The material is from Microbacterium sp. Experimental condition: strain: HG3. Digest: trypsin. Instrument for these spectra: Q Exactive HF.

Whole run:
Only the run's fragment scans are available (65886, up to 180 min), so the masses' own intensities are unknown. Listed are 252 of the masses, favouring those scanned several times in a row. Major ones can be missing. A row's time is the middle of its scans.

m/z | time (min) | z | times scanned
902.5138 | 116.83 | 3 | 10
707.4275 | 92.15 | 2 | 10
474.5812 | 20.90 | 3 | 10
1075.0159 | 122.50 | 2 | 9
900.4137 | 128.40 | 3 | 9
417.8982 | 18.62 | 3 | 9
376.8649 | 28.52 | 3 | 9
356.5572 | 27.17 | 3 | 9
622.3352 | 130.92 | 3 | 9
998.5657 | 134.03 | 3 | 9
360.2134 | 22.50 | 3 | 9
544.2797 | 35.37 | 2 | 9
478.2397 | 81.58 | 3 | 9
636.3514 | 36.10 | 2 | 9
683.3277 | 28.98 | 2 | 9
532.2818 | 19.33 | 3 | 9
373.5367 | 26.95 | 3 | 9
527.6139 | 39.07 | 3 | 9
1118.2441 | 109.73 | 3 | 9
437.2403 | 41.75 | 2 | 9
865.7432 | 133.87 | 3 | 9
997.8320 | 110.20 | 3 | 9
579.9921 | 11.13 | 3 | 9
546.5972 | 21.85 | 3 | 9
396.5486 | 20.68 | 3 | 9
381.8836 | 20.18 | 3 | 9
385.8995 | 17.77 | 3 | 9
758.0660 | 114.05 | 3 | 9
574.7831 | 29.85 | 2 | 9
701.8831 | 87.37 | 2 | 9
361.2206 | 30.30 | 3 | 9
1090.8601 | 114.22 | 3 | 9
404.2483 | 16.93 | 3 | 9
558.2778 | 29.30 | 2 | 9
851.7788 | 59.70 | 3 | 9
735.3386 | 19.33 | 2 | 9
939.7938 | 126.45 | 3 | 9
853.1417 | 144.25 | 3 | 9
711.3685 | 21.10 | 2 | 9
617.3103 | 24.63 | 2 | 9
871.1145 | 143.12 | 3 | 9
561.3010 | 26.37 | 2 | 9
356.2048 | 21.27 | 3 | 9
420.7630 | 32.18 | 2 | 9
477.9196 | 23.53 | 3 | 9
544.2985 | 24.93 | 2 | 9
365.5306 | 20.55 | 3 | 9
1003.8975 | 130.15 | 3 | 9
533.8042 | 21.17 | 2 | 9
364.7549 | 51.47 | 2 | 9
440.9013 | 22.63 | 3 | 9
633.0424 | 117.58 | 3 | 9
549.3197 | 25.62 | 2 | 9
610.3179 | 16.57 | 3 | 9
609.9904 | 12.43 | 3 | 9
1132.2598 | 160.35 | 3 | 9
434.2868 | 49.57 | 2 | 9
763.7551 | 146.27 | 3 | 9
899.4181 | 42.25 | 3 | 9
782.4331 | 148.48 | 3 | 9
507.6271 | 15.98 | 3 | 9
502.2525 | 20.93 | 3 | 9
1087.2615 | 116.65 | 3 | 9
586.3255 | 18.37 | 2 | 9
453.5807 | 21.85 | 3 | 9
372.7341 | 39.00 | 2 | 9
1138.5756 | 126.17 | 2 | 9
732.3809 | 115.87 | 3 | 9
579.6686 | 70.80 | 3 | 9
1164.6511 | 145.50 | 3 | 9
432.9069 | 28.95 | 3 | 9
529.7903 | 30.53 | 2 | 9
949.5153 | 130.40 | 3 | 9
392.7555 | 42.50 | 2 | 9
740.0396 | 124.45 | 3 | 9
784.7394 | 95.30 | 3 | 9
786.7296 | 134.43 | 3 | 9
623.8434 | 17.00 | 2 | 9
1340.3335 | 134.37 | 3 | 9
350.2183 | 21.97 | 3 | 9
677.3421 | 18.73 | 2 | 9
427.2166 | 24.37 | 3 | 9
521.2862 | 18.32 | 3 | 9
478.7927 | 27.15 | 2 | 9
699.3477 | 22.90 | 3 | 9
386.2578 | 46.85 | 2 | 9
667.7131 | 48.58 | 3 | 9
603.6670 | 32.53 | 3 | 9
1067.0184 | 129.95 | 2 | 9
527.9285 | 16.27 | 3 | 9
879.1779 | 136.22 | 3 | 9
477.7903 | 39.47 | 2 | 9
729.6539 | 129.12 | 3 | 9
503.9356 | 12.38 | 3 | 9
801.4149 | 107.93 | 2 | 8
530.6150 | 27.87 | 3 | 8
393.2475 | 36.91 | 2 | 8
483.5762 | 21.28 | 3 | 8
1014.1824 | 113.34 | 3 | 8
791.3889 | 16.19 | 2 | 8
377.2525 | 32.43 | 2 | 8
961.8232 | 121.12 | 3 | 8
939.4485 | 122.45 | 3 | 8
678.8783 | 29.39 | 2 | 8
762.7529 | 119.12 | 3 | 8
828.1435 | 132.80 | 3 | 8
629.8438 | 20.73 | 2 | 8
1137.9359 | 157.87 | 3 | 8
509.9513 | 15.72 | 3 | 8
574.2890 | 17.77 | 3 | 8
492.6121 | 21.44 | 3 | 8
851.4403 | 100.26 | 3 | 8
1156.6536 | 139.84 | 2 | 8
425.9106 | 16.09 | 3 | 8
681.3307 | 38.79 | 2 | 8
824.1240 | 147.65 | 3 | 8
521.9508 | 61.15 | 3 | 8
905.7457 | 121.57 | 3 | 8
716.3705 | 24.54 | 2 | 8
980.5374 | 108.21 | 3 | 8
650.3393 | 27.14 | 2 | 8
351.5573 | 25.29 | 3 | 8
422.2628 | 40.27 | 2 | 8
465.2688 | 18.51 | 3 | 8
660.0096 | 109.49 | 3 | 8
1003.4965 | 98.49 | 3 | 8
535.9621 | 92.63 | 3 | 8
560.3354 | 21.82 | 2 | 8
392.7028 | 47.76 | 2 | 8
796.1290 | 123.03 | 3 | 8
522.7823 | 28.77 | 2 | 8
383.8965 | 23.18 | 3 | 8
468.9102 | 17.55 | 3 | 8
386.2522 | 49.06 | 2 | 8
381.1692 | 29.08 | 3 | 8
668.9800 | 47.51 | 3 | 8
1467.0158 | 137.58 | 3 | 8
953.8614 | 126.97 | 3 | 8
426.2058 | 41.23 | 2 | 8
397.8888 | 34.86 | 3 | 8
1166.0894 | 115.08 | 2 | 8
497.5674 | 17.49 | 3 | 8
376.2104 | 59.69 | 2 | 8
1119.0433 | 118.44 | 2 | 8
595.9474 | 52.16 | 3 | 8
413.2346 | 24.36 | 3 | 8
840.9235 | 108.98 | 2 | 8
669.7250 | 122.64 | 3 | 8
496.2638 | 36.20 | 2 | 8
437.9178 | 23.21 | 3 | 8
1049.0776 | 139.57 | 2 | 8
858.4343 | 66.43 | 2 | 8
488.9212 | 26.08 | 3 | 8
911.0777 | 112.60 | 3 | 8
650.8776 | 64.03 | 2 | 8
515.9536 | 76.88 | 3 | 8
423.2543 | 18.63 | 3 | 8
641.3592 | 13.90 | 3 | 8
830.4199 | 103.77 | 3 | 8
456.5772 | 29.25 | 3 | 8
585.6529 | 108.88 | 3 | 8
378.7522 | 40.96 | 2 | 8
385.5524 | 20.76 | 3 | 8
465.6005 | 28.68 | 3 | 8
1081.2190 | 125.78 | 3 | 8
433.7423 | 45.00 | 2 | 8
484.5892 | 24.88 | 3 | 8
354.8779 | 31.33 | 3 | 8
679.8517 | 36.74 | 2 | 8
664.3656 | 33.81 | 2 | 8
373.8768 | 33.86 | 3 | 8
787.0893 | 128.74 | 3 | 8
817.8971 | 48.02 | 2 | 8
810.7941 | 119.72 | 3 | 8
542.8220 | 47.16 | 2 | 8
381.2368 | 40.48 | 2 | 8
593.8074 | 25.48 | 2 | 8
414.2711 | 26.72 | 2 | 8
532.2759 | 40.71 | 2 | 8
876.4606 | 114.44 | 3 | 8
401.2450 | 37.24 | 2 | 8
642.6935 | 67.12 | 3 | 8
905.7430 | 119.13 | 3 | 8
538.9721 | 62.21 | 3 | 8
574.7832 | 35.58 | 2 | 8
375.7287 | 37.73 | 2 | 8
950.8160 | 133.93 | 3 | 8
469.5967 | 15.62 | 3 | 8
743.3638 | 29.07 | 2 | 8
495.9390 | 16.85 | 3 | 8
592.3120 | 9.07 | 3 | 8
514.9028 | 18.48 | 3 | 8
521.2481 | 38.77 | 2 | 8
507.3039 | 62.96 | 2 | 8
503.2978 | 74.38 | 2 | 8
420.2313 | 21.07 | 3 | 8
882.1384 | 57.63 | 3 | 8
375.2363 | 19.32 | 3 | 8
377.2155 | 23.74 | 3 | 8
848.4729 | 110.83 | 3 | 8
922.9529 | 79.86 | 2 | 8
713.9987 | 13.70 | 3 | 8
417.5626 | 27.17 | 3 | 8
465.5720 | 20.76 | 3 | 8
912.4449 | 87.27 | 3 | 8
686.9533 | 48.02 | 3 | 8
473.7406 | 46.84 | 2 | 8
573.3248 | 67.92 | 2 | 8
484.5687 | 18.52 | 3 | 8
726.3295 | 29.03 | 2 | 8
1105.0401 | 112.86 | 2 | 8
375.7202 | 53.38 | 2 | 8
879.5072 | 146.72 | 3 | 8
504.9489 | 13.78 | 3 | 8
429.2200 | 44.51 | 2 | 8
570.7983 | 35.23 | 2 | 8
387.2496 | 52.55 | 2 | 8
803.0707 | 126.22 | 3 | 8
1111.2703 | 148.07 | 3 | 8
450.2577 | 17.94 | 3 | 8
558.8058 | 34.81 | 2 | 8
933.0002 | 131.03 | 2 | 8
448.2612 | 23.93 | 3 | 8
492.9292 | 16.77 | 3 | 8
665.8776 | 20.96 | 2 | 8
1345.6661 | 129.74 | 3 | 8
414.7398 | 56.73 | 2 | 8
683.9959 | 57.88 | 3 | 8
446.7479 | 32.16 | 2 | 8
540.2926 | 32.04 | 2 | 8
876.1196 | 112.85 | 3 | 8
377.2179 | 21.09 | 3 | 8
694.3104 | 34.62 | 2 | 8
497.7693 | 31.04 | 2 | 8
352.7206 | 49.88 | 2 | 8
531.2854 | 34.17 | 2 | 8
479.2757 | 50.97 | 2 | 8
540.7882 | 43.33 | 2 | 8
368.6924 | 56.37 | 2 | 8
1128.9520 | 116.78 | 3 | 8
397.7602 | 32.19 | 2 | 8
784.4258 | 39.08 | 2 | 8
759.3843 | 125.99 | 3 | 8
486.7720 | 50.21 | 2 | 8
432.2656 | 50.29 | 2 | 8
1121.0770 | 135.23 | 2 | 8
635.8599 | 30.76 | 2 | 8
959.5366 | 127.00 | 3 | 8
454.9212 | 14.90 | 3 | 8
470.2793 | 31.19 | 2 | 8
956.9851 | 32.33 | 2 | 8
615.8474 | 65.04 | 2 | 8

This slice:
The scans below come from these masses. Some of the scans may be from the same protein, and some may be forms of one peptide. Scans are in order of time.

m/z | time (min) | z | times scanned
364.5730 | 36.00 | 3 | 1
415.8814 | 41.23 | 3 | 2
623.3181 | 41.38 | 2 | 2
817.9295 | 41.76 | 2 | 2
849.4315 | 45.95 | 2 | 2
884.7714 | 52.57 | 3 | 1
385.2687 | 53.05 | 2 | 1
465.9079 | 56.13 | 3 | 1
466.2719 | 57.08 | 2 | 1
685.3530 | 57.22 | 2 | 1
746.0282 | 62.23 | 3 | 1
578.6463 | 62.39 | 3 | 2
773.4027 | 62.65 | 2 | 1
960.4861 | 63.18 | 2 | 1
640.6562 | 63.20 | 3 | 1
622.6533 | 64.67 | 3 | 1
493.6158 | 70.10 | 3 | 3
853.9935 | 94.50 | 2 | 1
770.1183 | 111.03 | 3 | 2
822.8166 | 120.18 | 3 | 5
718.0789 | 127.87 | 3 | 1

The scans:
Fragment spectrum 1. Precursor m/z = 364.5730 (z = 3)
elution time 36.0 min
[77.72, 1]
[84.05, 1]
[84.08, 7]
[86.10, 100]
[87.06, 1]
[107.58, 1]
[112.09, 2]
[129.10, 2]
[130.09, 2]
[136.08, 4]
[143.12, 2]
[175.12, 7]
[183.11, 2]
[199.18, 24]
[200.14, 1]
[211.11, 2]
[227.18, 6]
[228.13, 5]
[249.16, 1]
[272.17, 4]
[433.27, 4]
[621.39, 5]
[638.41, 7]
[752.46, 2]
Best match: LLLNPIRPR (near certain)
Fragment ions:
imm(L/I): 86.10
imm(N): 87.06
imm(R-NH3): 112.09
y1: 175.12
a2: 199.18
b2: 227.18
LN internal: 228.13
y2: 272.17
y7++: 433.27
y5-NH3: 621.39
y5: 638.41
y6: 752.46

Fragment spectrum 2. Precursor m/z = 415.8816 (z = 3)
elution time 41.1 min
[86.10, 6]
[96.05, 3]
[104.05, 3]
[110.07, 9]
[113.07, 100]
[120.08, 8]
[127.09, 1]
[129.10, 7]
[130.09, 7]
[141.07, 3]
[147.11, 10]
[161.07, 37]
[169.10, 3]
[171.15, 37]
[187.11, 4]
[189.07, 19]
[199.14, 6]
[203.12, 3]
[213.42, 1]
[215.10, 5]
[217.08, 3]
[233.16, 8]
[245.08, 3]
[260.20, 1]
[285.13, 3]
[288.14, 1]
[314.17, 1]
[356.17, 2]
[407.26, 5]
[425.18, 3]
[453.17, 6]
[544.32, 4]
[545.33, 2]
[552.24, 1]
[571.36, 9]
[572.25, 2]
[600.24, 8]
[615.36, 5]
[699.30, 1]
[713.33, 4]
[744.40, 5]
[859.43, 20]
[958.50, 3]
Best match: GMVVDEAHFIK (near certain)
Fragment ions:
imm(L/I): 86.10
imm(M): 104.05
imm(H): 110.07
imm(F): 120.08
y1-H2O: 129.10
y1-NH3: 130.09
y1: 147.11
a2: 161.07
b2: 189.07
y2: 260.20
b3: 288.14
VVD internal: 314.17
AHF internal: 356.17
y3: 407.26
DEAH internal: 453.17
y4: 544.32
y5: 615.36
y6: 744.40
y7: 859.43
y8: 958.50

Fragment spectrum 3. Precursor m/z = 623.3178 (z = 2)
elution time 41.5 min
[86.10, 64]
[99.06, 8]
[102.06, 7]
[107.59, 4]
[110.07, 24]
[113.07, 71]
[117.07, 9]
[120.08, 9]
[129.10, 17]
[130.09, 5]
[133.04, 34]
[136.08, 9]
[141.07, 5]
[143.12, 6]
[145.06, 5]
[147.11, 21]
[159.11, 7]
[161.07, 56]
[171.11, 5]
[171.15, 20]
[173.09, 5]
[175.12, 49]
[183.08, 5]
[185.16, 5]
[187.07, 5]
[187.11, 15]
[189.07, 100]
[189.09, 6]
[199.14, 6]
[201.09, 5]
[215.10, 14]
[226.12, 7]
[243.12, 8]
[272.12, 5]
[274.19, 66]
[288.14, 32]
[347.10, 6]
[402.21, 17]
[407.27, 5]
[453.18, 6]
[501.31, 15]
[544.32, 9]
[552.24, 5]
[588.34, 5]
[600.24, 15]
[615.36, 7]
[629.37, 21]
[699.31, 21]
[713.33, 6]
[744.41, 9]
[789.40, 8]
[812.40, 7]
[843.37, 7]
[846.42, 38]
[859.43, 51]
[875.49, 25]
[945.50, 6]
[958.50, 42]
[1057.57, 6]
Same neutral mass as scan 2, in a different charge state and at about the same time. Shared peaks include scan 2's b3, y1, y3, y4, y5, y6, y7 and y8.
Best match: GMVVDEAHFIK (near certain)
Fragment ions:
imm(L/I): 86.10
imm(E): 102.06
imm(H): 110.07
imm(F): 120.08
y1-H2O: 129.10
y1-NH3: 130.09
y1: 147.11
a2: 161.07
VV-CO internal: 171.15
EA-CO internal: 173.09
EA-H2O internal: 183.08
VD-CO internal: 187.11
b2: 189.07
VV internal: 199.14
EA internal: 201.09
VD internal: 215.10
b3: 288.14
y3: 407.27
DEAH internal: 453.18
y4: 544.32
y5: 615.36
y6: 744.41
y7: 859.43
y8: 958.50
y9: 1057.57

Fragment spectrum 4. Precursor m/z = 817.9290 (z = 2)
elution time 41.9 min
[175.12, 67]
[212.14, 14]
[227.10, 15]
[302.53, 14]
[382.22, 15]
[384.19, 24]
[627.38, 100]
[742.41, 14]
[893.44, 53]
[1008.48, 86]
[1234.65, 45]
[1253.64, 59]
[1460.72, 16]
Best match: GAPRPVEADDLLPER (very likely)
Fragment ions:
y1: 175.12
PE internal: 227.10
b4: 382.22
y3-NH3: 384.19
y5: 627.38
y6: 742.41
b9: 893.44
b10: 1008.48
b12: 1234.65
y11: 1253.64
b14: 1460.72

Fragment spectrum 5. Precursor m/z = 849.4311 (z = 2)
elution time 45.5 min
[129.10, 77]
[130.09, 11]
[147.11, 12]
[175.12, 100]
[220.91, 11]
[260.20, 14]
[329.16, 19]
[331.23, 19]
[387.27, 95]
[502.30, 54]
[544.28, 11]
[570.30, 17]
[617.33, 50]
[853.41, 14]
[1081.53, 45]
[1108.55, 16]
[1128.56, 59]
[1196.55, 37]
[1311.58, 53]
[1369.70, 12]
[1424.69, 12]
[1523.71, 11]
Best match: GDRGLAPGEIDDDIVR (near certain)
Fragment ions:
y1: 175.12
b3: 329.16
y3: 387.27
y4: 502.30
b6: 570.30
y5: 617.33
b9: 853.41
b11: 1081.53
y10: 1128.56
b12: 1196.55
b13: 1311.58
y13: 1369.70
b14: 1424.69
b15: 1523.71

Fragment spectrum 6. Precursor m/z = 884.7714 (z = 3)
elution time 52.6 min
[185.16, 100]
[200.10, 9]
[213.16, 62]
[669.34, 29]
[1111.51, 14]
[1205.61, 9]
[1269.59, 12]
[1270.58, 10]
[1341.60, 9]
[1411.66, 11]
Best match: LVAQNELEESKAAGTGGDNVFTM(ox)VR (toss-up)
Fragment ions:
a2: 185.16
AQ internal: 200.10
b2: 213.16
y5: 669.34
y10: 1111.51
y12: 1269.59
y14: 1411.66

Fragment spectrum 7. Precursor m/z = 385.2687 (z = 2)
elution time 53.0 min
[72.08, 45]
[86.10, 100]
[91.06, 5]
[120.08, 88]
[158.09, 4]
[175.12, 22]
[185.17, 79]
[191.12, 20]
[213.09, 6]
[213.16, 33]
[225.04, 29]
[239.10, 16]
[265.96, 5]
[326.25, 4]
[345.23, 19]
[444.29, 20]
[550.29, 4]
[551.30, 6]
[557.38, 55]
Best match: LVLVLGR (very likely)
Fragment ions:
imm(V): 72.08
imm(L/I): 86.10
y1-NH3: 158.09
y1: 175.12
a2: 185.17
b2: 213.16
b3: 326.25
y3: 345.23
y4: 444.29
y5: 557.38

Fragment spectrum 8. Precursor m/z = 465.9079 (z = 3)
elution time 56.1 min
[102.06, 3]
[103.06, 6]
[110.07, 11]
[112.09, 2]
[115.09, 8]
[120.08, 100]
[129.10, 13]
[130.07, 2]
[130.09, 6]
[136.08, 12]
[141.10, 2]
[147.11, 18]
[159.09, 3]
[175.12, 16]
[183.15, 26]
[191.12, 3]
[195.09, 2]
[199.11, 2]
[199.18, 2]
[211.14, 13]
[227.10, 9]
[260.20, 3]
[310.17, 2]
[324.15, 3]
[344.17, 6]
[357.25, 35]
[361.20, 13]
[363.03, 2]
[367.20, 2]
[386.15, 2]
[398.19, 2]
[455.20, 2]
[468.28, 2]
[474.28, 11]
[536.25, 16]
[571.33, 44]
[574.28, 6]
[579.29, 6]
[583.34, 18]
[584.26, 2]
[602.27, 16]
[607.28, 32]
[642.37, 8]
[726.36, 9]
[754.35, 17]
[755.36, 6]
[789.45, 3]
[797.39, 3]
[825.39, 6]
Best match: RSYEAFAPIWR (very likely)
Fragment ions:
imm(E): 102.06
imm(R-NH3): 112.09
imm(F): 120.08
imm(Y): 136.08
imm(W): 159.09
y1: 175.12
PI-CO internal: 183.15
PI internal: 211.14
y2-NH3: 344.17
y2: 361.20
y3: 474.28
b4: 536.25
y4: 571.33
a5: 579.29
b5: 607.28
y5: 642.37
a6: 726.36
b6: 754.35
a7: 797.39
b7: 825.39

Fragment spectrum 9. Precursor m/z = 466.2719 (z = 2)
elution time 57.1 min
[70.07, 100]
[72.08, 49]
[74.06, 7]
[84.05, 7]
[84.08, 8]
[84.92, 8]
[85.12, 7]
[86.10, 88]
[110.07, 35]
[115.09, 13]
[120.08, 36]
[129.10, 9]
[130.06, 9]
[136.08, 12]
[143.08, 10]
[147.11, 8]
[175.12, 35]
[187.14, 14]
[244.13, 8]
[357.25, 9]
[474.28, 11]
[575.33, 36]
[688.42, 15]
Best match: AATLTWLR (near certain)
Fragment ions:
imm(T): 74.06
imm(L/I): 86.10
a2: 115.09
b2: 143.08
y1: 175.12
b3: 244.13
y3: 474.28
y4: 575.33
y5: 688.42

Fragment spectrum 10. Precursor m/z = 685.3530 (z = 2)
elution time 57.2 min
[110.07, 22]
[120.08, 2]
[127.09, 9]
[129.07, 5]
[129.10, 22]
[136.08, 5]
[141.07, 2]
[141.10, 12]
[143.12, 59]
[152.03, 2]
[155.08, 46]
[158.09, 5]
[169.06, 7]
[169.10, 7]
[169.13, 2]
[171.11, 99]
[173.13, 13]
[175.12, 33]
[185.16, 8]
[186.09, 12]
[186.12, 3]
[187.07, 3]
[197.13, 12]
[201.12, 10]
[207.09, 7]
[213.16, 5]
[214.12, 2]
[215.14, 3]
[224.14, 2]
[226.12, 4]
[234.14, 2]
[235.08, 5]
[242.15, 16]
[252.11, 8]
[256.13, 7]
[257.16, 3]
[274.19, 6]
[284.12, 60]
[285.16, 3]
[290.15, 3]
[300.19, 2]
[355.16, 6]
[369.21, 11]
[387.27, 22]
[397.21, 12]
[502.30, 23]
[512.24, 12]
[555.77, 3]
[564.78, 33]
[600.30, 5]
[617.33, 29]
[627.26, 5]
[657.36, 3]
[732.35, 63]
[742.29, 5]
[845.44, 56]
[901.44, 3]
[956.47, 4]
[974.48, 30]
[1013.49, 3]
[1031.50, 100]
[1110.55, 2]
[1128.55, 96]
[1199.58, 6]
Relative to scan 5, this peptide measures about 328.16 Da lighter. Shared peaks include scan 5's y1, y3, y4, y5 and y10.
Best match: GLAPGEIDDDIVR (near certain)
Fragment ions:
PG-CO internal: 127.09
AP-CO internal: 141.10
a2: 143.12
PG internal: 155.08
y1-NH3: 158.09
GE-H2O internal: 169.06
AP internal: 169.10
b2: 171.11
y1: 175.12
IV-CO internal: 185.16
GE internal: 187.07
IV internal: 213.16
b3-H2O: 224.14
APG internal: 226.12
b3: 242.15
y2-NH3: 257.16
y2: 274.19
PGE internal: 284.12
APGE internal: 355.16
y3: 387.27
PGEI internal: 397.21
y4: 502.30
PGEID internal: 512.24
y10-H2O++: 555.77
y10++: 564.78
y11++: 600.30
y5: 617.33
PGEIDD internal: 627.26
y6: 732.35
y7: 845.44
y8-H2O: 956.47
y8: 974.48
y9-H2O: 1013.49
y9: 1031.50
y10: 1128.55
y11: 1199.58

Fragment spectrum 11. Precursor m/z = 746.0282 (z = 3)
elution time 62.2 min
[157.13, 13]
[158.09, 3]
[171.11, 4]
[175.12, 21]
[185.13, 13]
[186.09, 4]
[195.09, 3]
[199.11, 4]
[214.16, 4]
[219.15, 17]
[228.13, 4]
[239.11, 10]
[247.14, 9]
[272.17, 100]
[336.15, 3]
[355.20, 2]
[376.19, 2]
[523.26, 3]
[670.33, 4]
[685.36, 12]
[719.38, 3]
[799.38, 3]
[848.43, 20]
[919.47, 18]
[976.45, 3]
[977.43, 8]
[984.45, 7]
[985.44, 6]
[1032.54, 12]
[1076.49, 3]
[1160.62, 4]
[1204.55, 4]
Best match: unassigned

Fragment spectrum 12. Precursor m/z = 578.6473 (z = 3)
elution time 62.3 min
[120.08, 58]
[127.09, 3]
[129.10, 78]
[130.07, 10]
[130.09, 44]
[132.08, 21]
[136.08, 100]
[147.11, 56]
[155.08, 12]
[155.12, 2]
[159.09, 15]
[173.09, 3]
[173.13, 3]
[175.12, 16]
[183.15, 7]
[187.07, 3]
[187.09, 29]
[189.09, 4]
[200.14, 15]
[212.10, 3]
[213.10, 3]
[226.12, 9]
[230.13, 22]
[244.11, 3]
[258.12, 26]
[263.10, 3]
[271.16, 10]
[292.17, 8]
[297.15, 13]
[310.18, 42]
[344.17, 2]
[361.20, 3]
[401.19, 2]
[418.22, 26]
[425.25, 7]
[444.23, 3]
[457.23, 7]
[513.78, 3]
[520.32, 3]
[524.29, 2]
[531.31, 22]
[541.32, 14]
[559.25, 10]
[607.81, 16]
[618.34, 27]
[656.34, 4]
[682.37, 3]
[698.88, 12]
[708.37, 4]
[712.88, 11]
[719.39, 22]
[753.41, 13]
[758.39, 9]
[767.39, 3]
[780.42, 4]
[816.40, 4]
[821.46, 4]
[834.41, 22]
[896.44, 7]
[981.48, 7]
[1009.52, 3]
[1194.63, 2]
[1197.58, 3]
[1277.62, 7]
Best match: RRLDGWELMGPLYK (very likely)
Fragment ions:
y1-H2O: 129.10
y1-NH3: 130.09
imm(Y): 136.08
y1: 147.11
imm(W): 159.09
b4++: 271.16
y2-H2O: 292.17
y2: 310.18
b7++: 457.23
b8++: 513.78
b4-NH3: 524.29
b4: 541.32
b10++: 607.81
b11++: 656.34
y6: 708.37
b12++: 712.88
b6-NH3: 767.39
y7: 821.46
b7-NH3: 896.44
b8-NH3: 1009.52
b10-NH3: 1197.58

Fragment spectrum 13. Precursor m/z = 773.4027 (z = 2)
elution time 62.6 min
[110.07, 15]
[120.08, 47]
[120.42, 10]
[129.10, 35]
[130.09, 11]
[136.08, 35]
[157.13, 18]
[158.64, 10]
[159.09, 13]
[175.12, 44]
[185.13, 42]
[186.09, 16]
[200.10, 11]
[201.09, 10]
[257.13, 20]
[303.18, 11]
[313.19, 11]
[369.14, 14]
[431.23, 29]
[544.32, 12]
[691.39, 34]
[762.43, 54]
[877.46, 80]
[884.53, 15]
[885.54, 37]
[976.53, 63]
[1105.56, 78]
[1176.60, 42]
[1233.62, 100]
Best match: IAQGAEVDAFIQGAR (near certain)
Fragment ions:
imm(F): 120.08
a2: 157.13
y1: 175.12
b2: 185.13
QG internal: 186.09
AQ internal: 200.10
AE internal: 201.09
AQG internal: 257.13
y3: 303.18
b3: 313.19
y4: 431.23
y5: 544.32
y6: 691.39
y7: 762.43
y8: 877.46
y9: 976.53
y10: 1105.56
y11: 1176.60
y12: 1233.62

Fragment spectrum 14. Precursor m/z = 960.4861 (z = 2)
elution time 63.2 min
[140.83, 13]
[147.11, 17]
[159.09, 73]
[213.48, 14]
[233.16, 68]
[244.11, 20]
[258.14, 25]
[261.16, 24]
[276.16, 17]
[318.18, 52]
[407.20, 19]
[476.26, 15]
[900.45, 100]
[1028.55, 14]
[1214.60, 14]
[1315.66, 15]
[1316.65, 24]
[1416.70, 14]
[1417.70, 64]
Best match: FLGWTTGEKPGPELMEK (near certain)
Fragment ions:
y1: 147.11
imm(W): 159.09
a2: 233.16
GW internal: 244.11
y2-H2O: 258.14
b2: 261.16
y2: 276.16
b3: 318.18
y3: 407.20
y8: 900.45
y9: 1028.55
y11: 1214.60
y12: 1315.66
y13: 1416.70

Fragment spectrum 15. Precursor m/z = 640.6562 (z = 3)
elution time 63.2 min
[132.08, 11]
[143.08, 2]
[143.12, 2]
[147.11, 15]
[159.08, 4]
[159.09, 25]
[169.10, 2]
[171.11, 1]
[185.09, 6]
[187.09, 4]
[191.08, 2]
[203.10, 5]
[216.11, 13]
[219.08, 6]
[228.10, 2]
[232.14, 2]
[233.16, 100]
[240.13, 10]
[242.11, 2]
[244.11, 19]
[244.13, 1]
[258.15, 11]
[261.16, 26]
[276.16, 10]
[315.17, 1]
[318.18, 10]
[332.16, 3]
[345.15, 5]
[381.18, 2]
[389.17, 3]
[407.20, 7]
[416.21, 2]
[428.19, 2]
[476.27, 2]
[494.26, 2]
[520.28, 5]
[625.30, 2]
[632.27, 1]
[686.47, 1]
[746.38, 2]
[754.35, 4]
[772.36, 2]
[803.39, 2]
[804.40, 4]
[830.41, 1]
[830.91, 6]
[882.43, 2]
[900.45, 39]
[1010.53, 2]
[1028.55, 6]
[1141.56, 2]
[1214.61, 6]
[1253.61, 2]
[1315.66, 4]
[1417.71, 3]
The same neutral mass as scan 14, in a different charge state and at about the same time. Shared peaks include that scan's b3, y1, y2, y3, y8, y9, y11 and y12.
Best match: FLGWTTGEKPGPELMEK (near certain)
Fragment ions:
LG-CO internal: 143.12
y1: 147.11
TG internal: 159.08
imm(W): 159.09
LG internal: 171.11
TT-H2O internal: 185.09
TT internal: 203.10
GW-CO internal: 216.11
a2: 233.16
GW internal: 244.11
y2-H2O: 258.15
b2: 261.16
y2: 276.16
GEK internal: 315.17
b3: 318.18
GWT internal: 345.15
PGPE internal: 381.18
TTGE internal: 389.17
y3: 407.20
TGEK internal: 416.21
PGPEL internal: 494.26
y4: 520.28
PGPELM internal: 625.30
y6: 746.38
y15++: 830.41
y8-H2O: 882.43
y8: 900.45
y9-H2O: 1010.53
y9: 1028.55
y11: 1214.61
y12: 1315.66

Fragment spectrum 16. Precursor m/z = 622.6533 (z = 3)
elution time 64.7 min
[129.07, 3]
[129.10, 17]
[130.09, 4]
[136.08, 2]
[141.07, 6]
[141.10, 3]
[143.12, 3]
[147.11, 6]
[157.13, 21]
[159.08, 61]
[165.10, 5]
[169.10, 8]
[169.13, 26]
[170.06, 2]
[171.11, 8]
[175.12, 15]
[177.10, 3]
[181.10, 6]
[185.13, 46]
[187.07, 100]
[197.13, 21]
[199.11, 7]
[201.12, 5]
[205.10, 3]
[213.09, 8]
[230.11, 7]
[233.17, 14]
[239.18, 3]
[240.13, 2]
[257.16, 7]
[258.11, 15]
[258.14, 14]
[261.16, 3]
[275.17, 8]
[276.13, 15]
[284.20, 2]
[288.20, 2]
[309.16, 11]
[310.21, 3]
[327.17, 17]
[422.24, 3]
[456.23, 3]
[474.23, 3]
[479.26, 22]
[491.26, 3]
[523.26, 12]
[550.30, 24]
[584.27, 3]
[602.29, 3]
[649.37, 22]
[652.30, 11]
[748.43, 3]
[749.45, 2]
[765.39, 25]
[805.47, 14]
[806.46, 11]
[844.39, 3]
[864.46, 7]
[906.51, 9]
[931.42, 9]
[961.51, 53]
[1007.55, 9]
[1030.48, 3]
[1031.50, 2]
Best match: DAAPTQFQTTGVVAGFQK (near certain)
Fragment ions:
AG internal: 129.07
y1-H2O: 129.10
y1-NH3: 130.09
AP-CO internal: 141.10
VA-CO internal: 143.12
y1: 147.11
a2: 159.08
AP internal: 169.10
VA internal: 171.11
GF-CO internal: 177.10
PT-H2O internal: 181.10
b2: 187.07
PT internal: 199.11
GF internal: 205.10
a3: 230.11
y4++: 240.13
y2-H2O: 257.16
b3: 258.11
y2-NH3: 258.14
y2: 275.17
QF internal: 276.13
PTQ-H2O internal: 309.16
PTQ internal: 327.17
y3: 422.24
PTQF internal: 474.23
y4: 479.26
y5: 550.30
b6: 584.27
PTQFQ internal: 602.29
y6: 649.37
y8: 805.47
y9: 906.51
y10: 1007.55
Likely also present: ALVPVLEGYQR/2 at m/z 622.85, with y1 175.12, b2 185.13, b3 284.20, y4 523.26, y5 652.30, y6 765.39, y7 864.46, y8 961.51

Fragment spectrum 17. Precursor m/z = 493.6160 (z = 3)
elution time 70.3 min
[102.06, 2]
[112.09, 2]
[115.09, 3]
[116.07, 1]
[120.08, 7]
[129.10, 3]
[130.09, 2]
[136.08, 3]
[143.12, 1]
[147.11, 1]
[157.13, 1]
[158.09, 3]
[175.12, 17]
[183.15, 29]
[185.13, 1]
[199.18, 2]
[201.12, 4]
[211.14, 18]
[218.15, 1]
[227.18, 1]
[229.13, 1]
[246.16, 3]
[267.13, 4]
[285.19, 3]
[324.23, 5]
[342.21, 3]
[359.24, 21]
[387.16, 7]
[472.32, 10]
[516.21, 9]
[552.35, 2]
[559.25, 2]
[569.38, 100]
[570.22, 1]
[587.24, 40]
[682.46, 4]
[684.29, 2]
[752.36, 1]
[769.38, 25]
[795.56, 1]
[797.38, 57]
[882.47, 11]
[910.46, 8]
Best match: RDDEAPLIPILAR (near certain)
Fragment ions:
imm(E): 102.06
imm(R-NH3): 112.09
LA-CO internal: 157.13
y1-NH3: 158.09
y1: 175.12
PL-CO internal: 183.15
LA internal: 185.13
LI-CO internal: 199.18
PL internal: 211.14
LI internal: 227.18
y2-NH3: 229.13
y2: 246.16
y5++: 285.19
PLI internal: 324.23
y3-NH3: 342.21
y3: 359.24
b3: 387.16
y4: 472.32
b4: 516.21
y5-NH3: 552.35
a5: 559.25
y5: 569.38
b5-NH3: 570.22
b5: 587.24
y6: 682.46
b6: 684.29
a7: 769.38
b7: 797.38
a8: 882.47
b8: 910.46

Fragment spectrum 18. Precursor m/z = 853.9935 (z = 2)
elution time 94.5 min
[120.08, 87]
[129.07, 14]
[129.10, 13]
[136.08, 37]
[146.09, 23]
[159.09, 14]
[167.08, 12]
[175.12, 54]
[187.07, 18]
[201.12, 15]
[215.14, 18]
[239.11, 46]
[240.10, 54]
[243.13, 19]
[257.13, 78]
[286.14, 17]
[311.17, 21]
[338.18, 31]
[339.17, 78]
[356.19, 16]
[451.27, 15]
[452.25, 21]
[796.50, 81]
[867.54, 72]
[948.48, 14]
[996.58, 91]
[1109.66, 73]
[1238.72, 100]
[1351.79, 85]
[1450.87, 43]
Best match: QQVIELEAPLAQLVR (near certain)
Fragment ions:
y1: 175.12
IE-CO internal: 215.14
b2-H2O: 239.11
b2-NH3: 240.10
IE internal: 243.13
b2: 257.13
b3-H2O: 338.18
b3-NH3: 339.17
b3: 356.19
b4-H2O: 451.27
b4-NH3: 452.25
y7: 796.50
y8: 867.54
y9: 996.58
y10: 1109.66
y11: 1238.72
y12: 1351.79
y13: 1450.87

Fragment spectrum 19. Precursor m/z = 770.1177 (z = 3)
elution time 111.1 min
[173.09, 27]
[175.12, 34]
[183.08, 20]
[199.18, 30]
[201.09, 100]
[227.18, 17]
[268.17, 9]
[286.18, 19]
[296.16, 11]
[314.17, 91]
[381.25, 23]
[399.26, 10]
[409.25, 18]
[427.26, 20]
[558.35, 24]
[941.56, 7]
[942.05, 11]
Best match: EALILQTALILGSIGAADQVRR (toss-up)
Fragment ions:
a2: 173.09
y1: 175.12
b2-H2O: 183.08
LI-CO internal: 199.18
b2: 201.09
LI internal: 227.18
a3: 286.18
b3-H2O: 296.16
b3: 314.17
a4: 399.26
b4-H2O: 409.25
b4: 427.26
y4: 558.35

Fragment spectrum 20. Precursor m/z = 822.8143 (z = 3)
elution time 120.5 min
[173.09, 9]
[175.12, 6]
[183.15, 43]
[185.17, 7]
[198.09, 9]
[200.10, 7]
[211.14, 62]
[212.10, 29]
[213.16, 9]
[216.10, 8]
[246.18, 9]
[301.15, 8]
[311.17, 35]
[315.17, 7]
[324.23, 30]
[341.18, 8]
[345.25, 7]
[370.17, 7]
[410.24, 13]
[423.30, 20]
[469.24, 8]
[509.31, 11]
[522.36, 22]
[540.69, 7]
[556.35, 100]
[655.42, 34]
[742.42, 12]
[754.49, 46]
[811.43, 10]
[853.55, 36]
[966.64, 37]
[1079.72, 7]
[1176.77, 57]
Best match: TAQSVLAASVAGAYPLLVVVPNVVK (near certain)
Fragment ions:
b2: 173.09
PL-CO internal: 183.15
VL-CO internal: 185.17
QS-H2O internal: 198.09
AQ internal: 200.10
PL internal: 211.14
PN internal: 212.10
VL internal: 213.16
QS internal: 216.10
y2: 246.18
b3: 301.15
VPN internal: 311.17
QSV internal: 315.17
PLL internal: 324.23
y3: 345.25
b4-H2O: 370.17
VVPN internal: 410.24
PLLV internal: 423.30
b5-H2O: 469.24
y5: 556.35
y6: 655.42
b8: 742.42
y7: 754.49
b9-H2O: 811.43
y8: 853.55
y9: 966.64
y10: 1079.72
y11: 1176.77

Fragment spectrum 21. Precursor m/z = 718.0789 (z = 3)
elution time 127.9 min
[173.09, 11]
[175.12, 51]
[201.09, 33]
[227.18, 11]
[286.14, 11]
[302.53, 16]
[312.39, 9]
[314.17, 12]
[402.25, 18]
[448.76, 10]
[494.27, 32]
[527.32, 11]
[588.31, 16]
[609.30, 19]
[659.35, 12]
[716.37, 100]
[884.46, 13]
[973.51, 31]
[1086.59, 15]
Best match: EALILQTALILGSIGAADQVR (very likely)
Fragment ions:
a2: 173.09
y1: 175.12
b2: 201.09
LI internal: 227.18
b3: 314.17
y3: 402.25
y5: 588.31
y6: 659.35
y7: 716.37
y10: 973.51
y11: 1086.59

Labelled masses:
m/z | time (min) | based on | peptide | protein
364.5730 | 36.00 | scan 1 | LLLNPIRPR | -
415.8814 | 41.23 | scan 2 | GMVVDEAHFIK | DEAD/DEAH box helicase (A0ACD4B272)
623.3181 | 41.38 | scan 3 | GMVVDEAHFIK | DEAD/DEAH box helicase (A0ACD4B272)
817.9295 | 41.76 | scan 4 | GAPRPVEADDLLPER | Helix-turn-helix domain-containing protein (A0AAJ6ARS0)
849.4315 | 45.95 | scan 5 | GDRGLAPGEIDDDIVR | a variant or close relative of DEAD/DEAH box helicase (A0ACD4B272)
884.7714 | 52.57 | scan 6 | LVAQNELEESKAAGTGGDNVFTM(ox)VR (uncertain) | DEAD/DEAH box helicase (A0ACD4B272), if the peptide is right
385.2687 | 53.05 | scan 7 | LVLVLGR | Helix-turn-helix domain-containing protein (A0AAJ6ARS0)
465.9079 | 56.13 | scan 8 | RSYEAFAPIWR | -
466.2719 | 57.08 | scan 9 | AATLTWLR | Helix-turn-helix domain-containing protein (A0AAJ6ARS0)
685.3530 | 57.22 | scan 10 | GLAPGEIDDDIVR | a variant or close relative of DEAD/DEAH box helicase (A0ACD4B272)
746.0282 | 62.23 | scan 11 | unknown | -
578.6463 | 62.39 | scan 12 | RRLDGWELMGPLYK | DEAD/DEAH box helicase (A0ACD4B272)
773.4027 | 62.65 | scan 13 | IAQGAEVDAFIQGAR | Fused MFS/spermidine synthase (A0ACD4B8E9)
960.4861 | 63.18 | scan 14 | FLGWTTGEKPGPELMEK | DEAD/DEAH box helicase (A0ACD4B272)
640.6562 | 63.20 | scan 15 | FLGWTTGEKPGPELMEK | DEAD/DEAH box helicase (A0ACD4B272)
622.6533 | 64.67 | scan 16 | DAAPTQFQTTGVVAGFQK | -
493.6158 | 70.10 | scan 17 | RDDEAPLIPILAR | DEAD/DEAH box helicase (A0ACD4B272)
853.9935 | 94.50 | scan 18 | QQVIELEAPLAQLVR | Fused MFS/spermidine synthase (A0ACD4B8E9)
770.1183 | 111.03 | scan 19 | EALILQTALILGSIGAADQVRR (uncertain) | Helix-turn-helix domain-containing protein (A0AAJ6ARS0), if the peptide is right
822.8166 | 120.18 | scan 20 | TAQSVLAASVAGAYPLLVVVPNVVK | DEAD/DEAH box helicase (A0ACD4B272)
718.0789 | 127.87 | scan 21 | EALILQTALILGSIGAADQVR | Helix-turn-helix domain-containing protein (A0AAJ6ARS0)

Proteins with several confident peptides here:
- Scans 2, 3, 5, 10, 12, 14, 15, 17 and 20: 7 peptides of DEAD/DEAH box helicase (NMQ05_10520, A0ACD4B272, Microbacterium maritypicum) or of its close relatives. Scan 6 may belong here too.
- Scans 4, 7, 9 and 21: 4 peptides of Helix-turn-helix domain-containing protein (PWF71_07525, A0AAJ6ARS0, Microbacterium maritypicum). These scans cover residues 4-11, 211-217, 279-293 and 368-388 of its 398 residues. Scan 19 may belong here too.
- Scans 13 and 18: 2 peptides of Fused MFS/spermidine synthase (NMQ05_03875, A0ACD4B8E9, Microbacterium maritypicum). These scans cover residues 98-112 and 252-266 of its 286 residues.